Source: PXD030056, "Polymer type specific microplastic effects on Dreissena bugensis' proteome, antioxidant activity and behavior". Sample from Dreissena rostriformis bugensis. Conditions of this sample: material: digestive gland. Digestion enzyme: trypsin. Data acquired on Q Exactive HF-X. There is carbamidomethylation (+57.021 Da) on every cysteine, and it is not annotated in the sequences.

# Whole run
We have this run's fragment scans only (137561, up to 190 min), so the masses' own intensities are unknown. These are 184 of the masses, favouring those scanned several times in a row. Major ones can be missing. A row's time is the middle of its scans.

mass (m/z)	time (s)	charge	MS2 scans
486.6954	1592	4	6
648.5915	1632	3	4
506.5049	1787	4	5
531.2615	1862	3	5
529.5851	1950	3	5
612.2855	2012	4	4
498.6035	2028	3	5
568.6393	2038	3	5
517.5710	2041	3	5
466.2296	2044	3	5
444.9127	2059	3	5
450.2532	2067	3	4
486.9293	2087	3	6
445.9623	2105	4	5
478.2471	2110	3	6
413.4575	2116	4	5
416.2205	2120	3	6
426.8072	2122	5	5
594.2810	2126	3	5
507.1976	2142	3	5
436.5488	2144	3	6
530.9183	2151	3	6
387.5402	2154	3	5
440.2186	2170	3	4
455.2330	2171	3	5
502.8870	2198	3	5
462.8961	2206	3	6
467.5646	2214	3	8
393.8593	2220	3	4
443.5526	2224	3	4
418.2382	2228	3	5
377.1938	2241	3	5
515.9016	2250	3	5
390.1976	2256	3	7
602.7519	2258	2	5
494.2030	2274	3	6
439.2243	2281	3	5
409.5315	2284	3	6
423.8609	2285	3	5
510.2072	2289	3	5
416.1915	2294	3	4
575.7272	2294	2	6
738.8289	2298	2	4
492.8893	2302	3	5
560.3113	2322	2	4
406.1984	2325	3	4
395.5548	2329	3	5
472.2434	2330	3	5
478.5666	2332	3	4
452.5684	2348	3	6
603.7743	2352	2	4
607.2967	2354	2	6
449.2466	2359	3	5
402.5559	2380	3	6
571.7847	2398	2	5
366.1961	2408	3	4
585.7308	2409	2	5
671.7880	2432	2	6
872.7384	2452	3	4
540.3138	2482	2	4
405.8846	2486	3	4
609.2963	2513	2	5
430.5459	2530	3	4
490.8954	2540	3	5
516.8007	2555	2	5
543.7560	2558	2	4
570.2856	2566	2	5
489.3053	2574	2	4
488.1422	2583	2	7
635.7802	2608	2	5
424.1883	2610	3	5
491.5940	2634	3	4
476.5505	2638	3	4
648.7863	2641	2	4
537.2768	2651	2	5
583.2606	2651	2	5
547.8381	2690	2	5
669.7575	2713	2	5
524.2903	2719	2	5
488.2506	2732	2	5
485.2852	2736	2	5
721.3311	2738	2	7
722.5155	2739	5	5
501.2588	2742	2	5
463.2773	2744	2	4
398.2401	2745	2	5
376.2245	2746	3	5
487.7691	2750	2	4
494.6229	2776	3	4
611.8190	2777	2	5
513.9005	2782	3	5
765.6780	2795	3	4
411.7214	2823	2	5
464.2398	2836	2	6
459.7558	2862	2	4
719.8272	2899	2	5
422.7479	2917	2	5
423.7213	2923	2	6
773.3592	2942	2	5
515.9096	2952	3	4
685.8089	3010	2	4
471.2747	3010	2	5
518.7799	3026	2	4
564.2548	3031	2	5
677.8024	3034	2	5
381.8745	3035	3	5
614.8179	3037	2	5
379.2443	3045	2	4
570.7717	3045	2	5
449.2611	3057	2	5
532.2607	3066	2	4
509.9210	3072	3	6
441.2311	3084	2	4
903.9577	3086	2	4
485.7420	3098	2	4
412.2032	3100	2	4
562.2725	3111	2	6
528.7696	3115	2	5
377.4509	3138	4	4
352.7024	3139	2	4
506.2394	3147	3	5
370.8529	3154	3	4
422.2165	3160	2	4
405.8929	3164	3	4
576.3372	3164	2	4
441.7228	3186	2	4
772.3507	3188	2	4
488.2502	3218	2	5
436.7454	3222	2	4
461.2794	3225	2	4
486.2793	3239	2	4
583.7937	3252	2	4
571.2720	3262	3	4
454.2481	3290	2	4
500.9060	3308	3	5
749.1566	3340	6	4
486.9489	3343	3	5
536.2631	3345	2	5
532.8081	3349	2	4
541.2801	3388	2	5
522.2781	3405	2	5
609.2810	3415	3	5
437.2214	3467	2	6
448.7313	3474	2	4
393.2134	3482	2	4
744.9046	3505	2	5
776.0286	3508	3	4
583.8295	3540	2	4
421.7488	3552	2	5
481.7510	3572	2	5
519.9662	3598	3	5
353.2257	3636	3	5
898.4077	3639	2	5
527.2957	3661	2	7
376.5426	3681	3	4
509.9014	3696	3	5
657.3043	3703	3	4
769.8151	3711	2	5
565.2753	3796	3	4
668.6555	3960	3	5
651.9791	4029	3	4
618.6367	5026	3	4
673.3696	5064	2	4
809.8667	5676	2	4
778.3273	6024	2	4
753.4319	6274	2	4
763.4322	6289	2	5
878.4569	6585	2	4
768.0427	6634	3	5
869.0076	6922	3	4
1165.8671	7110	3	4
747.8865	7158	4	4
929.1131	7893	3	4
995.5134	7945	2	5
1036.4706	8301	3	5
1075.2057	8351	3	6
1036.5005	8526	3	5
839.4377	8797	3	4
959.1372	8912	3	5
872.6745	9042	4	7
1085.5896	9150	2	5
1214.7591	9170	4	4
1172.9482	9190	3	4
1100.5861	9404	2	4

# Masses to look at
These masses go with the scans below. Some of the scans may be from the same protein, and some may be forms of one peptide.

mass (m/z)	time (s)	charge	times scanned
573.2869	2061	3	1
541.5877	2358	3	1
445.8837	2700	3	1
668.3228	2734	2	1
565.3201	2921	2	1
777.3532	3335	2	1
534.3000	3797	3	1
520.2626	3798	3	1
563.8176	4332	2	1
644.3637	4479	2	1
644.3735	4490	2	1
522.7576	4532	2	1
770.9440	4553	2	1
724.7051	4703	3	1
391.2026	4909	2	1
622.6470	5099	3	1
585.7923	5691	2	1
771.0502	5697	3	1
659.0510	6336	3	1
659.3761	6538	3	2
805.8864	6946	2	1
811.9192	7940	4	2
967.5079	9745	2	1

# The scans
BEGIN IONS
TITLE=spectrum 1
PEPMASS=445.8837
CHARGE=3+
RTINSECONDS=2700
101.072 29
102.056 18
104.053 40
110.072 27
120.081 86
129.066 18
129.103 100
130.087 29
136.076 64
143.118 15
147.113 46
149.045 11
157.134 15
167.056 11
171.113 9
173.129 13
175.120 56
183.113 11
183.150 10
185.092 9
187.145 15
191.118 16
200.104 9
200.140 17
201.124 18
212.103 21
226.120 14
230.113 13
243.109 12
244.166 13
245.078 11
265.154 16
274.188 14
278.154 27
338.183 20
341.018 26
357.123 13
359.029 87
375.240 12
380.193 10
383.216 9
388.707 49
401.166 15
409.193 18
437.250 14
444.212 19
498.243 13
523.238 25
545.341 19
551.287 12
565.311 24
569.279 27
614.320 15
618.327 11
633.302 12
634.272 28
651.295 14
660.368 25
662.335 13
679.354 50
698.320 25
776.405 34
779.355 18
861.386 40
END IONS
Matched peaks: y1 147.113, y2 278.154, y3 409.193, y4 523.238, y5 651.295, y7 779.355, b2 200.140, b4 444.212, b6 614.320, y1-H2O 129.103, y1-NH3 130.087, y5-NH3 634.272, b2-NH3 183.113, Q immonium 101.072, E immonium 102.056, M immonium 104.053
Candidates, best first:
  AKDEIGAQNMMK - very high, 99%
Source protein: Uncharacterized protein (DPMN_109506, A0A9D4KAP8, Dreissena polymorpha)
Apparently also in the isolation window: MGATIYEAGHER (3+), giving y1 175.120, y4 498.243, y5 569.279, y6 698.320, y7 861.386

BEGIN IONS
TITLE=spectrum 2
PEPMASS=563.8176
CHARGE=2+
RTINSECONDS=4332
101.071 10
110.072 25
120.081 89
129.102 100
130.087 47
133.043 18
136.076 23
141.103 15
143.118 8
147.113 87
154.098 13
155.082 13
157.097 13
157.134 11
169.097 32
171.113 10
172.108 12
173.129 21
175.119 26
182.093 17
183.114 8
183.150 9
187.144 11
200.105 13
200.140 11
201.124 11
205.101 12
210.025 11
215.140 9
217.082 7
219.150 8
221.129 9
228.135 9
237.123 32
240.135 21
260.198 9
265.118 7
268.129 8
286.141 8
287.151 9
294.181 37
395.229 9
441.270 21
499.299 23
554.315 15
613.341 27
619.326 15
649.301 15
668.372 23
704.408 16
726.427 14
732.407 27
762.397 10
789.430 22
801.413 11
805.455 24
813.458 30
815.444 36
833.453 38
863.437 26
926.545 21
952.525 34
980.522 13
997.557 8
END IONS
Matched peaks: y1 147.113, y2 294.181, y3 395.229, b5 619.326, b6 732.407, b7 833.453, b8 980.522, y1-H2O 129.102, y1-NH3 130.087, y7-H2O 805.455, b2-NH3 287.151, b7-H2O 815.444, a6 704.408, a8 952.525, F immonium 120.081
Candidates, best first:
  FREVSLTFK - very high, 98%
Source protein: ATP-binding cassette sub-family E member 1 (DPMN_111831, A0A9D4KFP3, Dreissena polymorpha)

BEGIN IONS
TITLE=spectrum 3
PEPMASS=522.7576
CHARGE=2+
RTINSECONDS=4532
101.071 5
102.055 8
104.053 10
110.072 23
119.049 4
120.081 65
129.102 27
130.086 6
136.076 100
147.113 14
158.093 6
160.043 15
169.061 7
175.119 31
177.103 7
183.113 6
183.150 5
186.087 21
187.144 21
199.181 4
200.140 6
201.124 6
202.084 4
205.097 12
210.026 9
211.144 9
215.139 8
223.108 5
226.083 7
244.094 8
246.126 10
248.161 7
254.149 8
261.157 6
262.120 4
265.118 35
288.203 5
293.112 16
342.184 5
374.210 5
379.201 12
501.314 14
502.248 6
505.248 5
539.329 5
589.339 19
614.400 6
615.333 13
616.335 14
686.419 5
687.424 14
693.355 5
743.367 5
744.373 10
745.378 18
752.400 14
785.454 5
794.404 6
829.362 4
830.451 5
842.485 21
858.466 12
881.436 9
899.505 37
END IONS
Matched peaks: y1 147.113, y2 248.161, y3 379.201, y5 589.339, y6 752.400, y7 881.436, b2 293.112, y1-H2O 129.102, y1-NH3 130.086, a2 265.118, int(PLM) 342.184, int(YPL) 374.210, int(YPLM) 505.248, E immonium 102.055, M immonium 104.053, Y immonium 136.076
Candidates, best first:
  YEYPLMTK - very high, 99%
Source protein: ATP-binding cassette sub-family E member 1 (DPMN_111831, A0A9D4KFP3, Dreissena polymorpha)

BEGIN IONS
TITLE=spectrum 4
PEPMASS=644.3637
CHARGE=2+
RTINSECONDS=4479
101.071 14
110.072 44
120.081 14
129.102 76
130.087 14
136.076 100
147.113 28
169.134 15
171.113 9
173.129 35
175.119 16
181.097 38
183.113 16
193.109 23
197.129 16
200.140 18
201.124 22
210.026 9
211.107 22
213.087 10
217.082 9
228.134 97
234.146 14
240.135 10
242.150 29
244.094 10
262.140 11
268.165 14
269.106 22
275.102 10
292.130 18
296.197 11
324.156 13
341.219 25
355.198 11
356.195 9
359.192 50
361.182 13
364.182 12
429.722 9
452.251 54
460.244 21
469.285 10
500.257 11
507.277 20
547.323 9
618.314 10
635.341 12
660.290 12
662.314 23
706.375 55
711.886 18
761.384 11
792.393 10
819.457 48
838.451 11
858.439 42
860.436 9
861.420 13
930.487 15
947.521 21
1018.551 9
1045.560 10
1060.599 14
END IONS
Matched peaks: y1 147.113, y2 234.146, y5 507.277, y6 635.341, y7 706.375, y8 819.457, y9 947.521, y10 1060.599, b2 228.134, b3 341.219, b4 469.285, y1-H2O 129.102, y1-NH3 130.087, y6-NH3 618.314, y9-NH3 930.487, b2-NH3 211.107, b4-NH3 452.251, a2 200.140, int(NLQ) 356.195, Q immonium 101.071
Candidates, best first:
  LNLQIAQSSVSK - very high, 99%
Source protein: COMM domain-containing protein (DPMN_135134, A0A9D4FYL2, Dreissena polymorpha)

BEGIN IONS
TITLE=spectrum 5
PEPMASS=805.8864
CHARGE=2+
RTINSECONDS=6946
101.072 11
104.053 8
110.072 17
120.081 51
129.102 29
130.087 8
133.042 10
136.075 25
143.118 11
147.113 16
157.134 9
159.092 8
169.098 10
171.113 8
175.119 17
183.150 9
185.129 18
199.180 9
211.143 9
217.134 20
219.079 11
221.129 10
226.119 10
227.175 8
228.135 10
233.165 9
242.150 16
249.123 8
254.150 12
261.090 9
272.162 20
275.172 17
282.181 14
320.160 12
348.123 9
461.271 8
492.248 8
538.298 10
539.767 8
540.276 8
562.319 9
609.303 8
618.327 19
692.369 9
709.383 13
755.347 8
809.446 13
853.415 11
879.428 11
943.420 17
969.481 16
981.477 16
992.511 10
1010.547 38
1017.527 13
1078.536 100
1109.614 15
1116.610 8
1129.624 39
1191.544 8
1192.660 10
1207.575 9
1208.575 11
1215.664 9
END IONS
Matched peaks: y1 175.119, y5 609.303, y7 853.415, y9 981.477, y10 1078.536, y10²⁺ 539.767, y11 1207.575, b2 185.129, b3 272.162, b3-H2O 254.150, a2 157.134, int(PGA) 226.119, int(SME) 348.123, M immonium 104.053, F immonium 120.081, y11 isotope 1208.575
Candidates, best first:
  IASMEPGAMLFEASR isolated at M+1 - very high, 99%
Source protein: Vacuolar protein sorting-associated protein 16 homolog (DPMN_074824, A0A9D3YFQ0, Dreissena polymorpha)

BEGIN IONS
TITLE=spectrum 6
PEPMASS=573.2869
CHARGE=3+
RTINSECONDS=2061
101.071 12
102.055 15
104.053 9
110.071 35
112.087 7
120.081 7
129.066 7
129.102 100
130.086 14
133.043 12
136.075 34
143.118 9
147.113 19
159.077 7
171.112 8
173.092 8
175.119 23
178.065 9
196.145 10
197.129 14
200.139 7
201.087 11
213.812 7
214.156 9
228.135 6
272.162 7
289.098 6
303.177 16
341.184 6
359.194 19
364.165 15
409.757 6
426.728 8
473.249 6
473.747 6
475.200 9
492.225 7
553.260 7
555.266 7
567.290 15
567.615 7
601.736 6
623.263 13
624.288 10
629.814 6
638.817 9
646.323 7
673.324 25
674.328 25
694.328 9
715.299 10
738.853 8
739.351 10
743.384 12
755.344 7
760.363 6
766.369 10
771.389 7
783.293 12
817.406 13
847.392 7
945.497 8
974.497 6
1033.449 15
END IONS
Matched peaks: y1 147.113, y3 359.194, y7 817.406, y8 945.497, y8²⁺ 473.249, y11²⁺ 638.817, y13²⁺ 738.853, y1-H2O 129.102, y1-NH3 130.086, y3-H2O 341.184, y11-H2O²⁺ 629.814, y12-H2O²⁺ 694.328, b5-H2O 553.260, b6-H2O 624.288, b7-H2O 755.344, a1 101.071, a2 214.156, precursor-H2O³⁺ 567.290, precursor-NH3³⁺ 567.615, E immonium 102.055, M immonium 104.053, y8²⁺ isotope 473.747, y13²⁺ isotope 739.351
Candidates, best first:
  QLAEEAMKDQSKPDK - high, 90%
Source protein: Pre-mRNA-splicing factor SYF1 (DPMN_146474, A0A9D4F741, Dreissena polymorpha)

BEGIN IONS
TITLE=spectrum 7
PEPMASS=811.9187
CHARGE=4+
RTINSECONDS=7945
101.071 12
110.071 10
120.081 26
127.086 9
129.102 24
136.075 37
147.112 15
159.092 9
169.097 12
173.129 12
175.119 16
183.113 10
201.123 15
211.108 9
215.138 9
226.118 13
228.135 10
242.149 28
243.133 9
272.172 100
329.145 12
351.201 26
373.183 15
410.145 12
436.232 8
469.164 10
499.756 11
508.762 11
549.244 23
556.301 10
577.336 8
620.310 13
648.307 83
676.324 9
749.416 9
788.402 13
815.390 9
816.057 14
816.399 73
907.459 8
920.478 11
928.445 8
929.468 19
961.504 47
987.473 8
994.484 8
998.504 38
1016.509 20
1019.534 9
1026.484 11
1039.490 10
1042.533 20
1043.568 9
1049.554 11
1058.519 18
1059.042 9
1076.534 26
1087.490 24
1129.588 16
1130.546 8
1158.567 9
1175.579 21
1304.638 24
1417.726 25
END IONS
Matched peaks: y1 147.112, y6 749.416, y8 961.504, y9 1076.534, y10 1175.579, y11 1304.638, y12 1417.726, y18²⁺ 1058.519, y20²⁺ 1158.567, b4 549.244, b5 648.307, b6²⁺ 373.183, b7 816.399, b8 929.468, b9 1016.509, b9²⁺ 508.762, b10 1129.588, y1-H2O 129.102, y16-H2O²⁺ 928.445, b9-H2O 998.504, b9-H2O²⁺ 499.756, b10-H2O²⁺ 556.301, a5 620.310, a7 788.402, int(PA) 169.097, int(IS-CO) 173.129, int(IS-H2O) 183.113, int(IS) 201.123, int(LE-CO) 215.138, int(LE) 243.133, int(NDV) 329.145, Q immonium 101.071, Y immonium 136.075
Candidates, best first:
  RDNYVPAISLLEQNDVIEVDPDTKEMLK - moderate, 75%
  something unlisted - very low, 25%

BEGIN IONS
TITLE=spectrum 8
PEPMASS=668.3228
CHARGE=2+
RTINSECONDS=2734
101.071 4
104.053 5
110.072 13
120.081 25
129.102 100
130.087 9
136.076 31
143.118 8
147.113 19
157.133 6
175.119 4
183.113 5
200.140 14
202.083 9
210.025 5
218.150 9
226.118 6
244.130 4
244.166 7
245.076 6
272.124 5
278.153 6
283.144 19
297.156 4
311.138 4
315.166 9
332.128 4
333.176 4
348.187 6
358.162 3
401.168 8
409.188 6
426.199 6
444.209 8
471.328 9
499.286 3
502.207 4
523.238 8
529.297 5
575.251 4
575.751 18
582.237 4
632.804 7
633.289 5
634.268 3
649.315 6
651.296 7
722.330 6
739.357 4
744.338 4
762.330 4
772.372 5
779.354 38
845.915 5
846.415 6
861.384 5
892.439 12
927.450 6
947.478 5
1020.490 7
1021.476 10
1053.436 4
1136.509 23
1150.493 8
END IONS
The same neutral mass as scan 1, in a different charge state. Shared peaks include scan 1's b2, b4, y1, y2, y4, y5 and y7.
Matched peaks: y1 147.113, y2 278.153, y4 523.238, y5 651.296, y6 722.330, y7 779.354, y8 892.439, y9 1021.476, y10 1136.509, y11²⁺ 632.804, b2 200.140, b3 315.166, b4 444.209, b9 927.450, y1-H2O 129.102, y1-NH3 130.087, y5-NH3 634.268, y7-NH3 762.330, b2-NH3 183.113, b3-H2O 297.156, b4-H2O 426.199, int(DEI) 358.162, Q immonium 101.071, M immonium 104.053
Candidates, best first:
  AKDEIGAQNMMK - very high, 99%
Source protein: Uncharacterized protein (DPMN_109506, A0A9D4KAP8, Dreissena polymorpha)

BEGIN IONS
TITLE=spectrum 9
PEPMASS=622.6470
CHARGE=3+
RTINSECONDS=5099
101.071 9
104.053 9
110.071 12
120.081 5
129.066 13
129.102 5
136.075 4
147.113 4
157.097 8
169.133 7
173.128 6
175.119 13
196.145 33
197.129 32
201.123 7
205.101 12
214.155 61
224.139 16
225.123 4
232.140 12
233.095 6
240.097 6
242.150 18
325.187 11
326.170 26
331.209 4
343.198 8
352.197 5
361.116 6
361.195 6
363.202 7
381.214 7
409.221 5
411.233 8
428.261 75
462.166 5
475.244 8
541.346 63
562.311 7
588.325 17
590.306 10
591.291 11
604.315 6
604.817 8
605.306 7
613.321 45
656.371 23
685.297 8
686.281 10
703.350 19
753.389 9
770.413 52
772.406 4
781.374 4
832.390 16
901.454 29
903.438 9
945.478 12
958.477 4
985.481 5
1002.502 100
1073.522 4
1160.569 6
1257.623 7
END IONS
Matched peaks: y1 175.119, y2 361.195, y3 475.244, y4 588.325, y5 703.350, y6 832.390, y7 945.478, y9 1160.569, y10 1257.623, b2-NH3 240.097, b5-H2O 590.306, b5-NH3 591.291, b8-NH3 903.438, a1 101.071, H immonium 110.071
Candidates, best first:
  QQTLHPSQLEDINWR isolated at M+1 - very high, 99%
Source protein: COMM domain-containing protein (DPMN_135134, A0A9D4FYL2, Dreissena polymorpha)

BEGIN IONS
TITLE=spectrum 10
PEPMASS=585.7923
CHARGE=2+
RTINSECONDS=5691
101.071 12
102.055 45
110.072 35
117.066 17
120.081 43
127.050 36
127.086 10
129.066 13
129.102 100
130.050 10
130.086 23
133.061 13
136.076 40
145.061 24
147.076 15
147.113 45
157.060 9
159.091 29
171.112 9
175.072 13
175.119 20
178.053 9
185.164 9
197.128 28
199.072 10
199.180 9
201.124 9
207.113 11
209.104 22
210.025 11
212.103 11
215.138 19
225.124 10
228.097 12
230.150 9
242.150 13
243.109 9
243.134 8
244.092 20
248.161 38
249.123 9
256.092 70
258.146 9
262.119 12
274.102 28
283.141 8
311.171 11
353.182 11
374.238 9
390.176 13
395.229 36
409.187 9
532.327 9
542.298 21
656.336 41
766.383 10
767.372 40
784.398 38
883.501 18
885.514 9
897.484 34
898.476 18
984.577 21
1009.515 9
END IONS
Matched peaks: y1 147.113, y2 248.161, y3 395.229, y4 542.298, y5 656.336, y6 784.398, y7 897.484, b2 145.061, b3 274.102, y1-H2O 129.102, y1-NH3 130.086, y2-H2O 230.150, y6-H2O 766.383, y6-NH3 767.372, b2-H2O 127.050, b3-H2O 256.092, a2 117.066, int(EL-CO) 215.138, int(EL-H2O) 225.124, int(LQ) 242.150, int(QN) 243.109, int(EL) 243.134, int(FT) 249.123, int(NF) 262.119, int(QNF) 390.176, int(NFF) 409.187, Q immonium 101.071, E immonium 102.055, F immonium 120.081
Candidates, best first:
  GSELQNFFTK - very high, 99%
Source protein: ATP-binding cassette sub-family E member 1 (DPMN_111831, A0A9D4KFP3, Dreissena polymorpha)

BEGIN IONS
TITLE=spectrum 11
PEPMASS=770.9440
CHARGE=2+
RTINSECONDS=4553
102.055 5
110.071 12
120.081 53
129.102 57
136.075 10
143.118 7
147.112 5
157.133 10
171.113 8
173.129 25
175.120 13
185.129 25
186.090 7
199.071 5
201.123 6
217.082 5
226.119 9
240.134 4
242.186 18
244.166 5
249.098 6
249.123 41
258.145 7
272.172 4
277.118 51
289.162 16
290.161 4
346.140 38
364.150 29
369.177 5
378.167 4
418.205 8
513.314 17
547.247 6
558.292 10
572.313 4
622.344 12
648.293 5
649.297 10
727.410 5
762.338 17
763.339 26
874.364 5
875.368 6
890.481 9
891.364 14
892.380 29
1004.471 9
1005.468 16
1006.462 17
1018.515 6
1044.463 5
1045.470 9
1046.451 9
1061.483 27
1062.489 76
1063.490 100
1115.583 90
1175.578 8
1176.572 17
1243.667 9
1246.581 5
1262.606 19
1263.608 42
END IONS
Matched peaks: y1 175.120, y2 272.172, y4 513.314, y6 727.410, y7 890.481, y9 1115.583, y9²⁺ 558.292, y10 1243.667, y10²⁺ 622.344, b2 185.129, a2 157.133, Y immonium 136.075
Candidates, best first:
  AIIKPQYVDQIPR - very high, 99%
Source protein: ATP-binding cassette sub-family E member 1 (DPMN_111831, A0A9D4KFP3, Dreissena polymorpha)

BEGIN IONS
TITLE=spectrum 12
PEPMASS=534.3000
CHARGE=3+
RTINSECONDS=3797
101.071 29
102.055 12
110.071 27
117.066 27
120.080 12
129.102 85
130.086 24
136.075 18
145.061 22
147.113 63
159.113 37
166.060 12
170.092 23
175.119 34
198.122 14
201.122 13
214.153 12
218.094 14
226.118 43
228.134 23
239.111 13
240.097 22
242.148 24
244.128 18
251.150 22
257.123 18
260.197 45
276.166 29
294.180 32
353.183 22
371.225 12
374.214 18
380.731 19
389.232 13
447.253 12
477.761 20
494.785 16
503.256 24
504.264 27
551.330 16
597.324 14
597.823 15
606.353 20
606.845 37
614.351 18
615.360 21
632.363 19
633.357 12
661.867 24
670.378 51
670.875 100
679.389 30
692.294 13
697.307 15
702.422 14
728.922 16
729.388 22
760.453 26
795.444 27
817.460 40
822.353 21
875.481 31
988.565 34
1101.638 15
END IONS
Matched peaks: y1 147.113, y2 260.197, y4 504.264, y5 632.363, y6 760.453, y6²⁺ 380.731, y7 875.481, y8 988.565, y8²⁺ 494.785, y9 1101.638, y9²⁺ 551.330, y10²⁺ 615.360, y11²⁺ 679.389, y12²⁺ 728.922, b2 145.061, b3 244.128, y1-H2O 129.102, y1-NH3 130.086, y3-H2O 371.225, y5-H2O 614.351, y10-H2O²⁺ 606.353, y10-NH3²⁺ 606.845, y11-H2O²⁺ 670.378, y11-NH3²⁺ 670.875, b3-H2O 226.118, b11-H2O²⁺ 597.823, a2 117.066, int(QL-CO) 214.153, int(VQ) 228.134, int(QL) 242.148, int(QQ) 257.123, Q immonium 101.071, E immonium 102.055
Candidates, best first:
  GSVQQLLDKKDELK - very high, 99%
Source protein: ATP-binding cassette sub-family E member 1 (DPMN_111831, A0A9D4KFP3, Dreissena polymorpha)

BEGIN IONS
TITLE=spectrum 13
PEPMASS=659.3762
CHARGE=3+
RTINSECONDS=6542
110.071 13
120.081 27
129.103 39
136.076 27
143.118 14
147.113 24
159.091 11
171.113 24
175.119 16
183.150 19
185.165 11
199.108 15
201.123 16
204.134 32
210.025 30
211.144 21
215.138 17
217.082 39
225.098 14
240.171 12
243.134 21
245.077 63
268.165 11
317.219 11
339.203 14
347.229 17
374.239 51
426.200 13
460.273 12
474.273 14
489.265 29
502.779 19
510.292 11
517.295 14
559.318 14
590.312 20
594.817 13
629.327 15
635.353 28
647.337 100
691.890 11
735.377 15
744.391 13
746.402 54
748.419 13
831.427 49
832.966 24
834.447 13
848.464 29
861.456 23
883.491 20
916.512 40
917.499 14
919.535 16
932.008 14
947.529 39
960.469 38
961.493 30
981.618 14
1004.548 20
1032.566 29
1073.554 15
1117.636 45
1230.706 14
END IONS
Matched peaks: y1 147.113, y2 204.134, y3 317.219, y4 374.239, y5 489.265, y6 590.312, y7 647.337, y8 746.402, y10 916.512, y17²⁺ 832.966, y18²⁺ 883.491, y19²⁺ 932.008, b2 211.144, b8 848.464, b9 947.529, b9²⁺ 474.273, b11 1117.636, b11²⁺ 559.318, b12 1230.706, y1-H2O 129.103, y7-H2O 629.327, b8-NH3 831.427, a2 183.150, a9 919.535, int(LG-CO) 143.118, int(LG) 171.113, int(PT) 199.108, int(TN[Deamidated]) 217.082
Candidates, best first:
  LPTPRPGEVLGLVGTN[Deamidated]GIGK - very high, 99%
Source protein: ATP-binding cassette sub-family E member 1 (DPMN_111831, A0A9D4KFP3, Dreissena polymorpha)

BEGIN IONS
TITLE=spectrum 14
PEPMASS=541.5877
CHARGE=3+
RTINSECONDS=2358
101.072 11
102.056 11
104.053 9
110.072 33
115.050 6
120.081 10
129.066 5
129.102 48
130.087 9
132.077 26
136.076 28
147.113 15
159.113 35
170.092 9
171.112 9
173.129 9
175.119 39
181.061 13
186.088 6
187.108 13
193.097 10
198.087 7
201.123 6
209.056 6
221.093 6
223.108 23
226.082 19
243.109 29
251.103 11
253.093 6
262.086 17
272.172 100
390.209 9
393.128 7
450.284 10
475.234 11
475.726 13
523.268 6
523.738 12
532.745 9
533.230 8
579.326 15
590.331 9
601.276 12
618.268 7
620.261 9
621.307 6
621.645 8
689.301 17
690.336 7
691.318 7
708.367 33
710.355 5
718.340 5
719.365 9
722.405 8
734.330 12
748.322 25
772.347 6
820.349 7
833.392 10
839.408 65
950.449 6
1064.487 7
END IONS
Matched peaks: y1 175.119, y3 390.209, y5 590.331, y6 719.365, y8²⁺ 475.234, y9 1064.487, y9²⁺ 532.745, y10²⁺ 601.276, y12²⁺ 718.340, b2 187.108, y9-H2O²⁺ 523.738, a2 159.113, Q immonium 101.072, E immonium 102.056, H immonium 110.072, Y immonium 136.076
Candidates, best first:
  SVAYHDETETVQSR isolated at M+1 - very high, 99%
Source protein: Pre-mRNA-splicing factor SYF1 (DPMN_146474, A0A9D4F741, Dreissena polymorpha)

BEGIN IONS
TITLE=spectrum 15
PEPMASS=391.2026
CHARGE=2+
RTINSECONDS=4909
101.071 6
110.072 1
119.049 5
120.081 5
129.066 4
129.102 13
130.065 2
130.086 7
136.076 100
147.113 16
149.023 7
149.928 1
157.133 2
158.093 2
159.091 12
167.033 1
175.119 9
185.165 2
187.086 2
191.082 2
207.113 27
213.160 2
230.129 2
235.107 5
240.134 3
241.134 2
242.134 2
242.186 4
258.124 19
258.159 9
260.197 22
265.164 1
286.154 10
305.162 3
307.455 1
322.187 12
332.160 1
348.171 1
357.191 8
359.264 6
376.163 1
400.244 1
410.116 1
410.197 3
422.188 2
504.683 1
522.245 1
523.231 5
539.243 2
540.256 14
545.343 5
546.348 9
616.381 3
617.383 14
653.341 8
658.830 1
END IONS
Matched peaks: no assignments
Candidates, best first: unidentified

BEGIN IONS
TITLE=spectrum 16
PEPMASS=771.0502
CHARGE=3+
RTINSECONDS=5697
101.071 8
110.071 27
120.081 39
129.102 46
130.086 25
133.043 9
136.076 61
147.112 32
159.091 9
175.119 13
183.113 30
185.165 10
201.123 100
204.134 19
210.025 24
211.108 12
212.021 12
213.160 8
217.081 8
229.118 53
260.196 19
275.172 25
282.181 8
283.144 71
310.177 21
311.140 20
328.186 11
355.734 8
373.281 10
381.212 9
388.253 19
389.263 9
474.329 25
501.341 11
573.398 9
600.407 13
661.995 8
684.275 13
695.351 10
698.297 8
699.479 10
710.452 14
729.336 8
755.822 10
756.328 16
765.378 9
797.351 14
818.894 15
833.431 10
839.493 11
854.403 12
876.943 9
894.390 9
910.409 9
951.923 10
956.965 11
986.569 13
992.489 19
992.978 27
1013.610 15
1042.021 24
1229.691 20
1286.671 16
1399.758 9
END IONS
Matched peaks: y1 147.112, y2 260.196, y3 373.281, y4 474.329, y5 573.398, y6 710.452, y6²⁺ 355.734, y7 839.493, y8 986.569, y11 1286.671, y12 1399.758, y14²⁺ 833.431, y15²⁺ 876.943, y16²⁺ 956.965, y17²⁺ 992.489, y17³⁺ 661.995, y18²⁺ 1042.021, b2 229.118, b3 328.186, y1-H2O 129.102, y1-NH3 130.086, b2-H2O 211.108, b3-H2O 310.177, b4-H2O 381.212, b16-H2O²⁺ 910.409, a2 201.123, precursor-NH3³⁺ 765.378, Q immonium 101.071, H immonium 110.071, F immonium 120.081, C(cam) immonium 133.043
Candidates, best first:
  EVVACSHELGQDFEHVTLLK - very high, 99%
Source protein: Uncharacterized protein (DPMN_109506, A0A9D4KAP8, Dreissena polymorpha)

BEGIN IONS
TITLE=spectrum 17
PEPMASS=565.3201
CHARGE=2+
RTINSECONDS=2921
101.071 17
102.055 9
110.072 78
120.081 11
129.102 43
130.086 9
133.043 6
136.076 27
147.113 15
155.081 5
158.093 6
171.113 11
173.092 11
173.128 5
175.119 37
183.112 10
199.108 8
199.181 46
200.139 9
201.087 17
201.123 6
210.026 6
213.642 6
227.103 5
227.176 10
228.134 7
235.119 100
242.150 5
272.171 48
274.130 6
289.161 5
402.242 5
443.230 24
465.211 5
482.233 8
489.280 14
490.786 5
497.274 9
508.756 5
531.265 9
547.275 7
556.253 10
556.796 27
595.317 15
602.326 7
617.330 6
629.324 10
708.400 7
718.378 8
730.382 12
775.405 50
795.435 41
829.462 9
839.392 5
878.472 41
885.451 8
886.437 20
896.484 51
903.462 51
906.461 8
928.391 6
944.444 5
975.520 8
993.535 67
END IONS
Matched peaks: y1 175.119, y2 289.161, y3 402.242, y4 489.280, y5 617.330, y6 718.378, y7 775.405, y8 903.462, b2 227.176, y1-NH3 158.093, y8-H2O 885.451, y8-NH3 886.437, y8-H2O²⁺ 443.230, a2 199.181, precursor-NH3²⁺ 556.796, Q immonium 101.071
Candidates, best first:
  LIQGTQSLNR - very high, 99%
Source protein: t-SNARE coiled-coil homology domain-containing protein (DPMN_093327, A0A9D4L2Q6, Dreissena polymorpha)

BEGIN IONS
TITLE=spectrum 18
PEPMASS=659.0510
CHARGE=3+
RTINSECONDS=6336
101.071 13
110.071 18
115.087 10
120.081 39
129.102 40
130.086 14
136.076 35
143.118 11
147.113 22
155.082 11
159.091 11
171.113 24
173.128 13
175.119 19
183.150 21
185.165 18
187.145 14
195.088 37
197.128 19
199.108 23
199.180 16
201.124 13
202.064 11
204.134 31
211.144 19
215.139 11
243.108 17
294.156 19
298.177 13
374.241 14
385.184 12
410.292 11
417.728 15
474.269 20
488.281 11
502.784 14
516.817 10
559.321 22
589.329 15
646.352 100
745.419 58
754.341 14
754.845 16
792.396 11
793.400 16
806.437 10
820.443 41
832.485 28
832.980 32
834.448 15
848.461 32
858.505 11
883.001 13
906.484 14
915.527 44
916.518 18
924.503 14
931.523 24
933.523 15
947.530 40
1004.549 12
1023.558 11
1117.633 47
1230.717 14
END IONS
Relative to scan 13, the neutral mass is about 0.98 Da lighter. The peaks in common include that scan's b9, b9²⁺, b11, b11²⁺, b12, y1, y2 and y4. Shifted by that mass: scan 13's y5 to 488.281, y6 to 589.329, y7 to 646.352, y8 to 745.419, y10 to 915.527.
Matched peaks: y1 147.113, y2 204.134, y4 374.241, y5 488.281, y6 589.329, y7 646.352, y8 745.419, y9 858.505, y10 915.527, y17²⁺ 832.485, y18²⁺ 883.001, y19²⁺ 931.523, b2 211.144, b8 848.461, b9 947.530, b9²⁺ 474.269, b11 1117.633, b11²⁺ 559.321, b12 1230.717, y1-H2O 129.102, y1-NH3 130.086, a2 183.150, int(LG-CO) 143.118, int(PG) 155.082, int(LG) 171.113, int(PT) 199.108, y17²⁺ isotope 832.980
Candidates, best first:
  LPTPRPGEVLGLVGTNGIGK - very high, 99%
Source protein: ATP-binding cassette sub-family E member 1 (DPMN_111831, A0A9D4KFP3, Dreissena polymorpha)

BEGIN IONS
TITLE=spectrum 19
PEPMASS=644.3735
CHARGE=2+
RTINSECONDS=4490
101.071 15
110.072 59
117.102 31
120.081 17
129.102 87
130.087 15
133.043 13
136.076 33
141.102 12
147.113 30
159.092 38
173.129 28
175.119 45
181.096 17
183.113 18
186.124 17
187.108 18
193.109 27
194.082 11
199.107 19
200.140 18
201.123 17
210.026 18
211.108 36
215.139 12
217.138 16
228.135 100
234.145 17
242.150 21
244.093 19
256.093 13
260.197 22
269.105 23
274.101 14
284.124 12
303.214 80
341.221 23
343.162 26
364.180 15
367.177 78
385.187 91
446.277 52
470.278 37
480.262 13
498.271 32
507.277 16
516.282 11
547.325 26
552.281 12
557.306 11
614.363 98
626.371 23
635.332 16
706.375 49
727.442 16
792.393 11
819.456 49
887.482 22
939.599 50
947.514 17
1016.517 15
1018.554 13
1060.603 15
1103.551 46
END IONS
Same precursor as scan 4 and at about the same time. The peaks in common include that scan's y1, y2, y5, y6, y7, y8, y9 and y10.
Matched peaks: y1 147.113, y2 234.145, y5 507.277, y6 635.332, y7 706.375, y8 819.456, y9 947.514, y10 1060.603, b2 228.135, b3 341.221, y1-H2O 129.102, y1-NH3 130.087, b2-NH3 211.108, a2 200.140, Q immonium 101.071
Candidates, best first:
  LNLQIAQSSVSK - high, 90%
Source protein: COMM domain-containing protein (DPMN_135134, A0A9D4FYL2, Dreissena polymorpha)

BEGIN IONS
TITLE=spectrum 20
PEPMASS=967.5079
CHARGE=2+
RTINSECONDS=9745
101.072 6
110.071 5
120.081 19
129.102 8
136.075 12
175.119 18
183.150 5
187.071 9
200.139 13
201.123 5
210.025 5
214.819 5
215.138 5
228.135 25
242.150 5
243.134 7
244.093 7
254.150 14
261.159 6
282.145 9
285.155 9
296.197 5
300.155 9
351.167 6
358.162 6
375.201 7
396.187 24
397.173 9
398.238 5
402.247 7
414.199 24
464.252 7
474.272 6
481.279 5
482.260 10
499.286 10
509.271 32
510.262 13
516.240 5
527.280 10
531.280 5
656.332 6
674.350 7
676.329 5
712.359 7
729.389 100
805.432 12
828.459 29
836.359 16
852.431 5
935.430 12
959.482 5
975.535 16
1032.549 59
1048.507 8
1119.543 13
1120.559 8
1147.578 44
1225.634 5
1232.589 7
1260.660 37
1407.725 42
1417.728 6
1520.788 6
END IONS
Matched peaks: y1 175.119, y3 402.247, y6 729.389, y7 828.459, y8 975.535, y9 1032.549, y10 1147.578, y11 1260.660, y12 1407.725, b2 187.071, b3 300.155, b4 414.199, b5 527.280, b6 674.350, b9 959.482, y6-NH3 712.359, b3-H2O 282.145, b4-H2O 396.187, b4-NH3 397.173, b5-H2O 509.271, b5-NH3 510.262, b6-H2O 656.332, a5 499.286, int(IN-CO) 200.139, int(IN) 228.135, int(EN) 244.093, int(IF) 261.159, int(GIN) 285.155, int(NIF) 375.201, int(GINI) 398.238, F immonium 120.081
Candidates, best first:
  EGINIFLDGFVPTENLR - very high, 99%
Source protein: ATP-binding cassette sub-family E member 1 (DPMN_111831, A0A9D4KFP3, Dreissena polymorpha)

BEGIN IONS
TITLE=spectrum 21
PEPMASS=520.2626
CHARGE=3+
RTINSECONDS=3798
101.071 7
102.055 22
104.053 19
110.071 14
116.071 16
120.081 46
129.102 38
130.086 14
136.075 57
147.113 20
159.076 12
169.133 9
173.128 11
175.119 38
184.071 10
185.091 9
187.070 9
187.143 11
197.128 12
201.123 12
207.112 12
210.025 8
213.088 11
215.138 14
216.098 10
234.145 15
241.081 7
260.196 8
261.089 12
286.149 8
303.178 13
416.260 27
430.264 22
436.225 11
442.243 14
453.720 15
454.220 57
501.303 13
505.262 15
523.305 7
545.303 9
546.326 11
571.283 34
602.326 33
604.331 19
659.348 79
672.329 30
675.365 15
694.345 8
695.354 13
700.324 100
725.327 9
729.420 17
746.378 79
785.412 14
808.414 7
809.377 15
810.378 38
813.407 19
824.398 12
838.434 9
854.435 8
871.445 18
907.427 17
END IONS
Matched peaks: y1 175.119, y2 303.178, y3 416.260, y4 545.303, y5 602.326, y6 659.348, y7 746.378, b4 442.243, b5 571.283, b5²⁺ 286.149, b6 700.324, b7 813.407, a6 672.329, a7 785.412, Q immonium 101.071, E immonium 102.055
Candidates, best first:
  GRD[Methyl]VEELSGGELQR - low, 60%
  GR[Methyl]DVEELSGGELQR - very low, 25%
  something unlisted - very low, 15%
The doubt is over which residue is modified.
Source protein: ATP-binding cassette sub-family E member 1 (DPMN_111831, A0A9D4KFP3, Dreissena polymorpha)

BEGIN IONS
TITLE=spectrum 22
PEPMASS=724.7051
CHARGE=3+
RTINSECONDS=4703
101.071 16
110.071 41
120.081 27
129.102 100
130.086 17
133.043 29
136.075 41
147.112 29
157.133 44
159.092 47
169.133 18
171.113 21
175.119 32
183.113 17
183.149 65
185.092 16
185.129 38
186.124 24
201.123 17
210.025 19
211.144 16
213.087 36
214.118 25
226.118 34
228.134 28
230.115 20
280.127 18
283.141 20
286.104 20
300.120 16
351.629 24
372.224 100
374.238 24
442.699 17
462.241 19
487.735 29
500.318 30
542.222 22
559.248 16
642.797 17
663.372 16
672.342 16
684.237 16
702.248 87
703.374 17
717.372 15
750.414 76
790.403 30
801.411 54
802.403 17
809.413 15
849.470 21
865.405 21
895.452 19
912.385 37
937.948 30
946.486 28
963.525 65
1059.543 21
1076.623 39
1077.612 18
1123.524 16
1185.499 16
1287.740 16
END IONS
Matched peaks: y1 147.112, y3 372.224, y4 500.318, y6 750.414, y8 963.525, b2 185.129, y1-H2O 129.102, y1-NH3 130.086, y8-NH3 946.486, a2 157.133, int(PDS) 300.120, int(PDSGGQ) 542.222, Q immonium 101.071, C(cam) immonium 133.043, Y immonium 136.075
Candidates, best first:
  LAPDSGGQCPILNVSYKPQK - high, 90%
Source protein: ATP-binding cassette sub-family E member 1 (DPMN_111831, A0A9D4KFP3, Dreissena polymorpha)

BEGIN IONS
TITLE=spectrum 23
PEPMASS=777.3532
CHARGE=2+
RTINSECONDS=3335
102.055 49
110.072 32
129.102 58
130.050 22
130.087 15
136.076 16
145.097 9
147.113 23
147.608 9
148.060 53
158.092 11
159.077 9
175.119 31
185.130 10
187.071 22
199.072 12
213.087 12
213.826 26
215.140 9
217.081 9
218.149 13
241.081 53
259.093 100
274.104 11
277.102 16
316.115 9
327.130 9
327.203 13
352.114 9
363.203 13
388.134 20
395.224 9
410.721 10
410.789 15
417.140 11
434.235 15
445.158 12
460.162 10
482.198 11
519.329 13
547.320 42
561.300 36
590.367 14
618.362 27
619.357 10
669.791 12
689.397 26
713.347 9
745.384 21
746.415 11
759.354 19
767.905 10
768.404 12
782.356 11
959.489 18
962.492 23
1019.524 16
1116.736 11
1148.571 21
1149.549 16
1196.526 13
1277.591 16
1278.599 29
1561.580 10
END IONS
Matched peaks: y1 148.060, y2 277.102, b3 363.203, b4 434.235, b5 547.320, b6 618.362, b7 689.397, b8 746.415, b10 962.492, b11 1019.524, b12 1148.571, b13 1277.591, y1-H2O 130.050, y2-H2O 259.093, y3-H2O 388.134, a5 519.329, a6 590.367, int(GSE) 274.104, int(EGE) 316.115, int(AALA) 327.203, int(EGEE) 445.158, E immonium 102.055, Y immonium 136.076
Candidates, best first:
  KYAALAAGSEGEEEE - very high, 99%
Source protein: Complex III subunit 9 (DPMN_011495, A0A9D4N0P1, Dreissena polymorpha)

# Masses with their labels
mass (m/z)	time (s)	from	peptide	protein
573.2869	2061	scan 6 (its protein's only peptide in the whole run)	QLAEEAMKDQSKPDK	Pre-mRNA-splicing factor SYF1 (A0A9D4F741) (rests on one peptide)
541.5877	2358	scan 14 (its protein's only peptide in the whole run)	SVAYHDETETVQSR isolated at M+1	Pre-mRNA-splicing factor SYF1 (A0A9D4F741) (rests on one peptide)
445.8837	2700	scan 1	AKDEIGAQNMMK	Uncharacterized protein (A0A9D4KAP8)
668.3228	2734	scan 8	AKDEIGAQNMMK	Uncharacterized protein (A0A9D4KAP8)
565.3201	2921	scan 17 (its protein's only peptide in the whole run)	LIQGTQSLNR	t-SNARE coiled-coil homology domain-containing protein (A0A9D4L2Q6) (rests on one peptide)
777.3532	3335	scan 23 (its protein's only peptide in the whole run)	KYAALAAGSEGEEEE	Complex III subunit 9 (A0A9D4N0P1) (rests on one peptide)
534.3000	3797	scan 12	GSVQQLLDKKDELK	ATP-binding cassette sub-family E member 1 (A0A9D4KFP3)
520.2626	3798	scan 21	GRD[Methyl]VEELSGGELQR (site uncertain)	ATP-binding cassette sub-family E member 1 (A0A9D4KFP3)
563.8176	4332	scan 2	FREVSLTFK	ATP-binding cassette sub-family E member 1 (A0A9D4KFP3)
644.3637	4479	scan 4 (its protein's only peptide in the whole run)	LNLQIAQSSVSK	COMM domain-containing protein (A0A9D4FYL2) (rests on one peptide)
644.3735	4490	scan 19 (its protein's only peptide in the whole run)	LNLQIAQSSVSK	COMM domain-containing protein (A0A9D4FYL2) (rests on one peptide)
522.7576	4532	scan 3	YEYPLMTK	ATP-binding cassette sub-family E member 1 (A0A9D4KFP3)
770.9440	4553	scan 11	AIIKPQYVDQIPR	ATP-binding cassette sub-family E member 1 (A0A9D4KFP3)
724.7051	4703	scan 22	LAPDSGGQCPILNVSYKPQK	ATP-binding cassette sub-family E member 1 (A0A9D4KFP3)
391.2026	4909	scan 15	unknown	-
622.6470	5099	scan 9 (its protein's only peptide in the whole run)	QQTLHPSQLEDINWR isolated at M+1	COMM domain-containing protein (A0A9D4FYL2) (rests on one peptide)
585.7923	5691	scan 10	GSELQNFFTK	ATP-binding cassette sub-family E member 1 (A0A9D4KFP3)
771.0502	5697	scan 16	EVVACSHELGQDFEHVTLLK	Uncharacterized protein (A0A9D4KAP8)
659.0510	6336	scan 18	LPTPRPGEVLGLVGTNGIGK	ATP-binding cassette sub-family E member 1 (A0A9D4KFP3)
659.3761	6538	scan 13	LPTPRPGEVLGLVGTN[Deamidated]GIGK	ATP-binding cassette sub-family E member 1 (A0A9D4KFP3)
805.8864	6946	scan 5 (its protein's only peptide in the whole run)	IASMEPGAMLFEASR isolated at M+1	Vacuolar protein sorting-associated protein 16 homolog (A0A9D3YFQ0) (rests on one peptide)
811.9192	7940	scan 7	RDNYVPAISLLEQNDVIEVDPDTKEMLK (uncertain)	-
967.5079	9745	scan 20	EGINIFLDGFVPTENLR	ATP-binding cassette sub-family E member 1 (A0A9D4KFP3)

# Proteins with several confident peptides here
- Scans 1, 8 and 16: 2 peptides of Uncharacterized protein (DPMN_109506, A0A9D4KAP8, Dreissena polymorpha). These scans cover residues 37-48 and 154-173 of its 183 residues.
- Scans 2, 3, 10, 11, 12, 13, 18, 20, 21 and 22: 9 peptides of ATP-binding cassette sub-family E member 1 (DPMN_111831, A0A9D4KFP3, Dreissena polymorpha). These scans cover residues 107-126, 159-168, 176-188, 192-205, 221-234, 317-342, 358-365 and 417-436 of its 620 residues.
- Scans 4, 9 and 19: 2 peptides of COMM domain-containing protein (DPMN_135134, A0A9D4FYL2, Dreissena polymorpha). These scans cover residues 89-115 of its 166 residues.
- Scans 6 and 14: 2 peptides of Pre-mRNA-splicing factor SYF1 (DPMN_146474, A0A9D4F741, Dreissena polymorpha). These scans cover residues 475-488 and 783-797 of its 802 residues.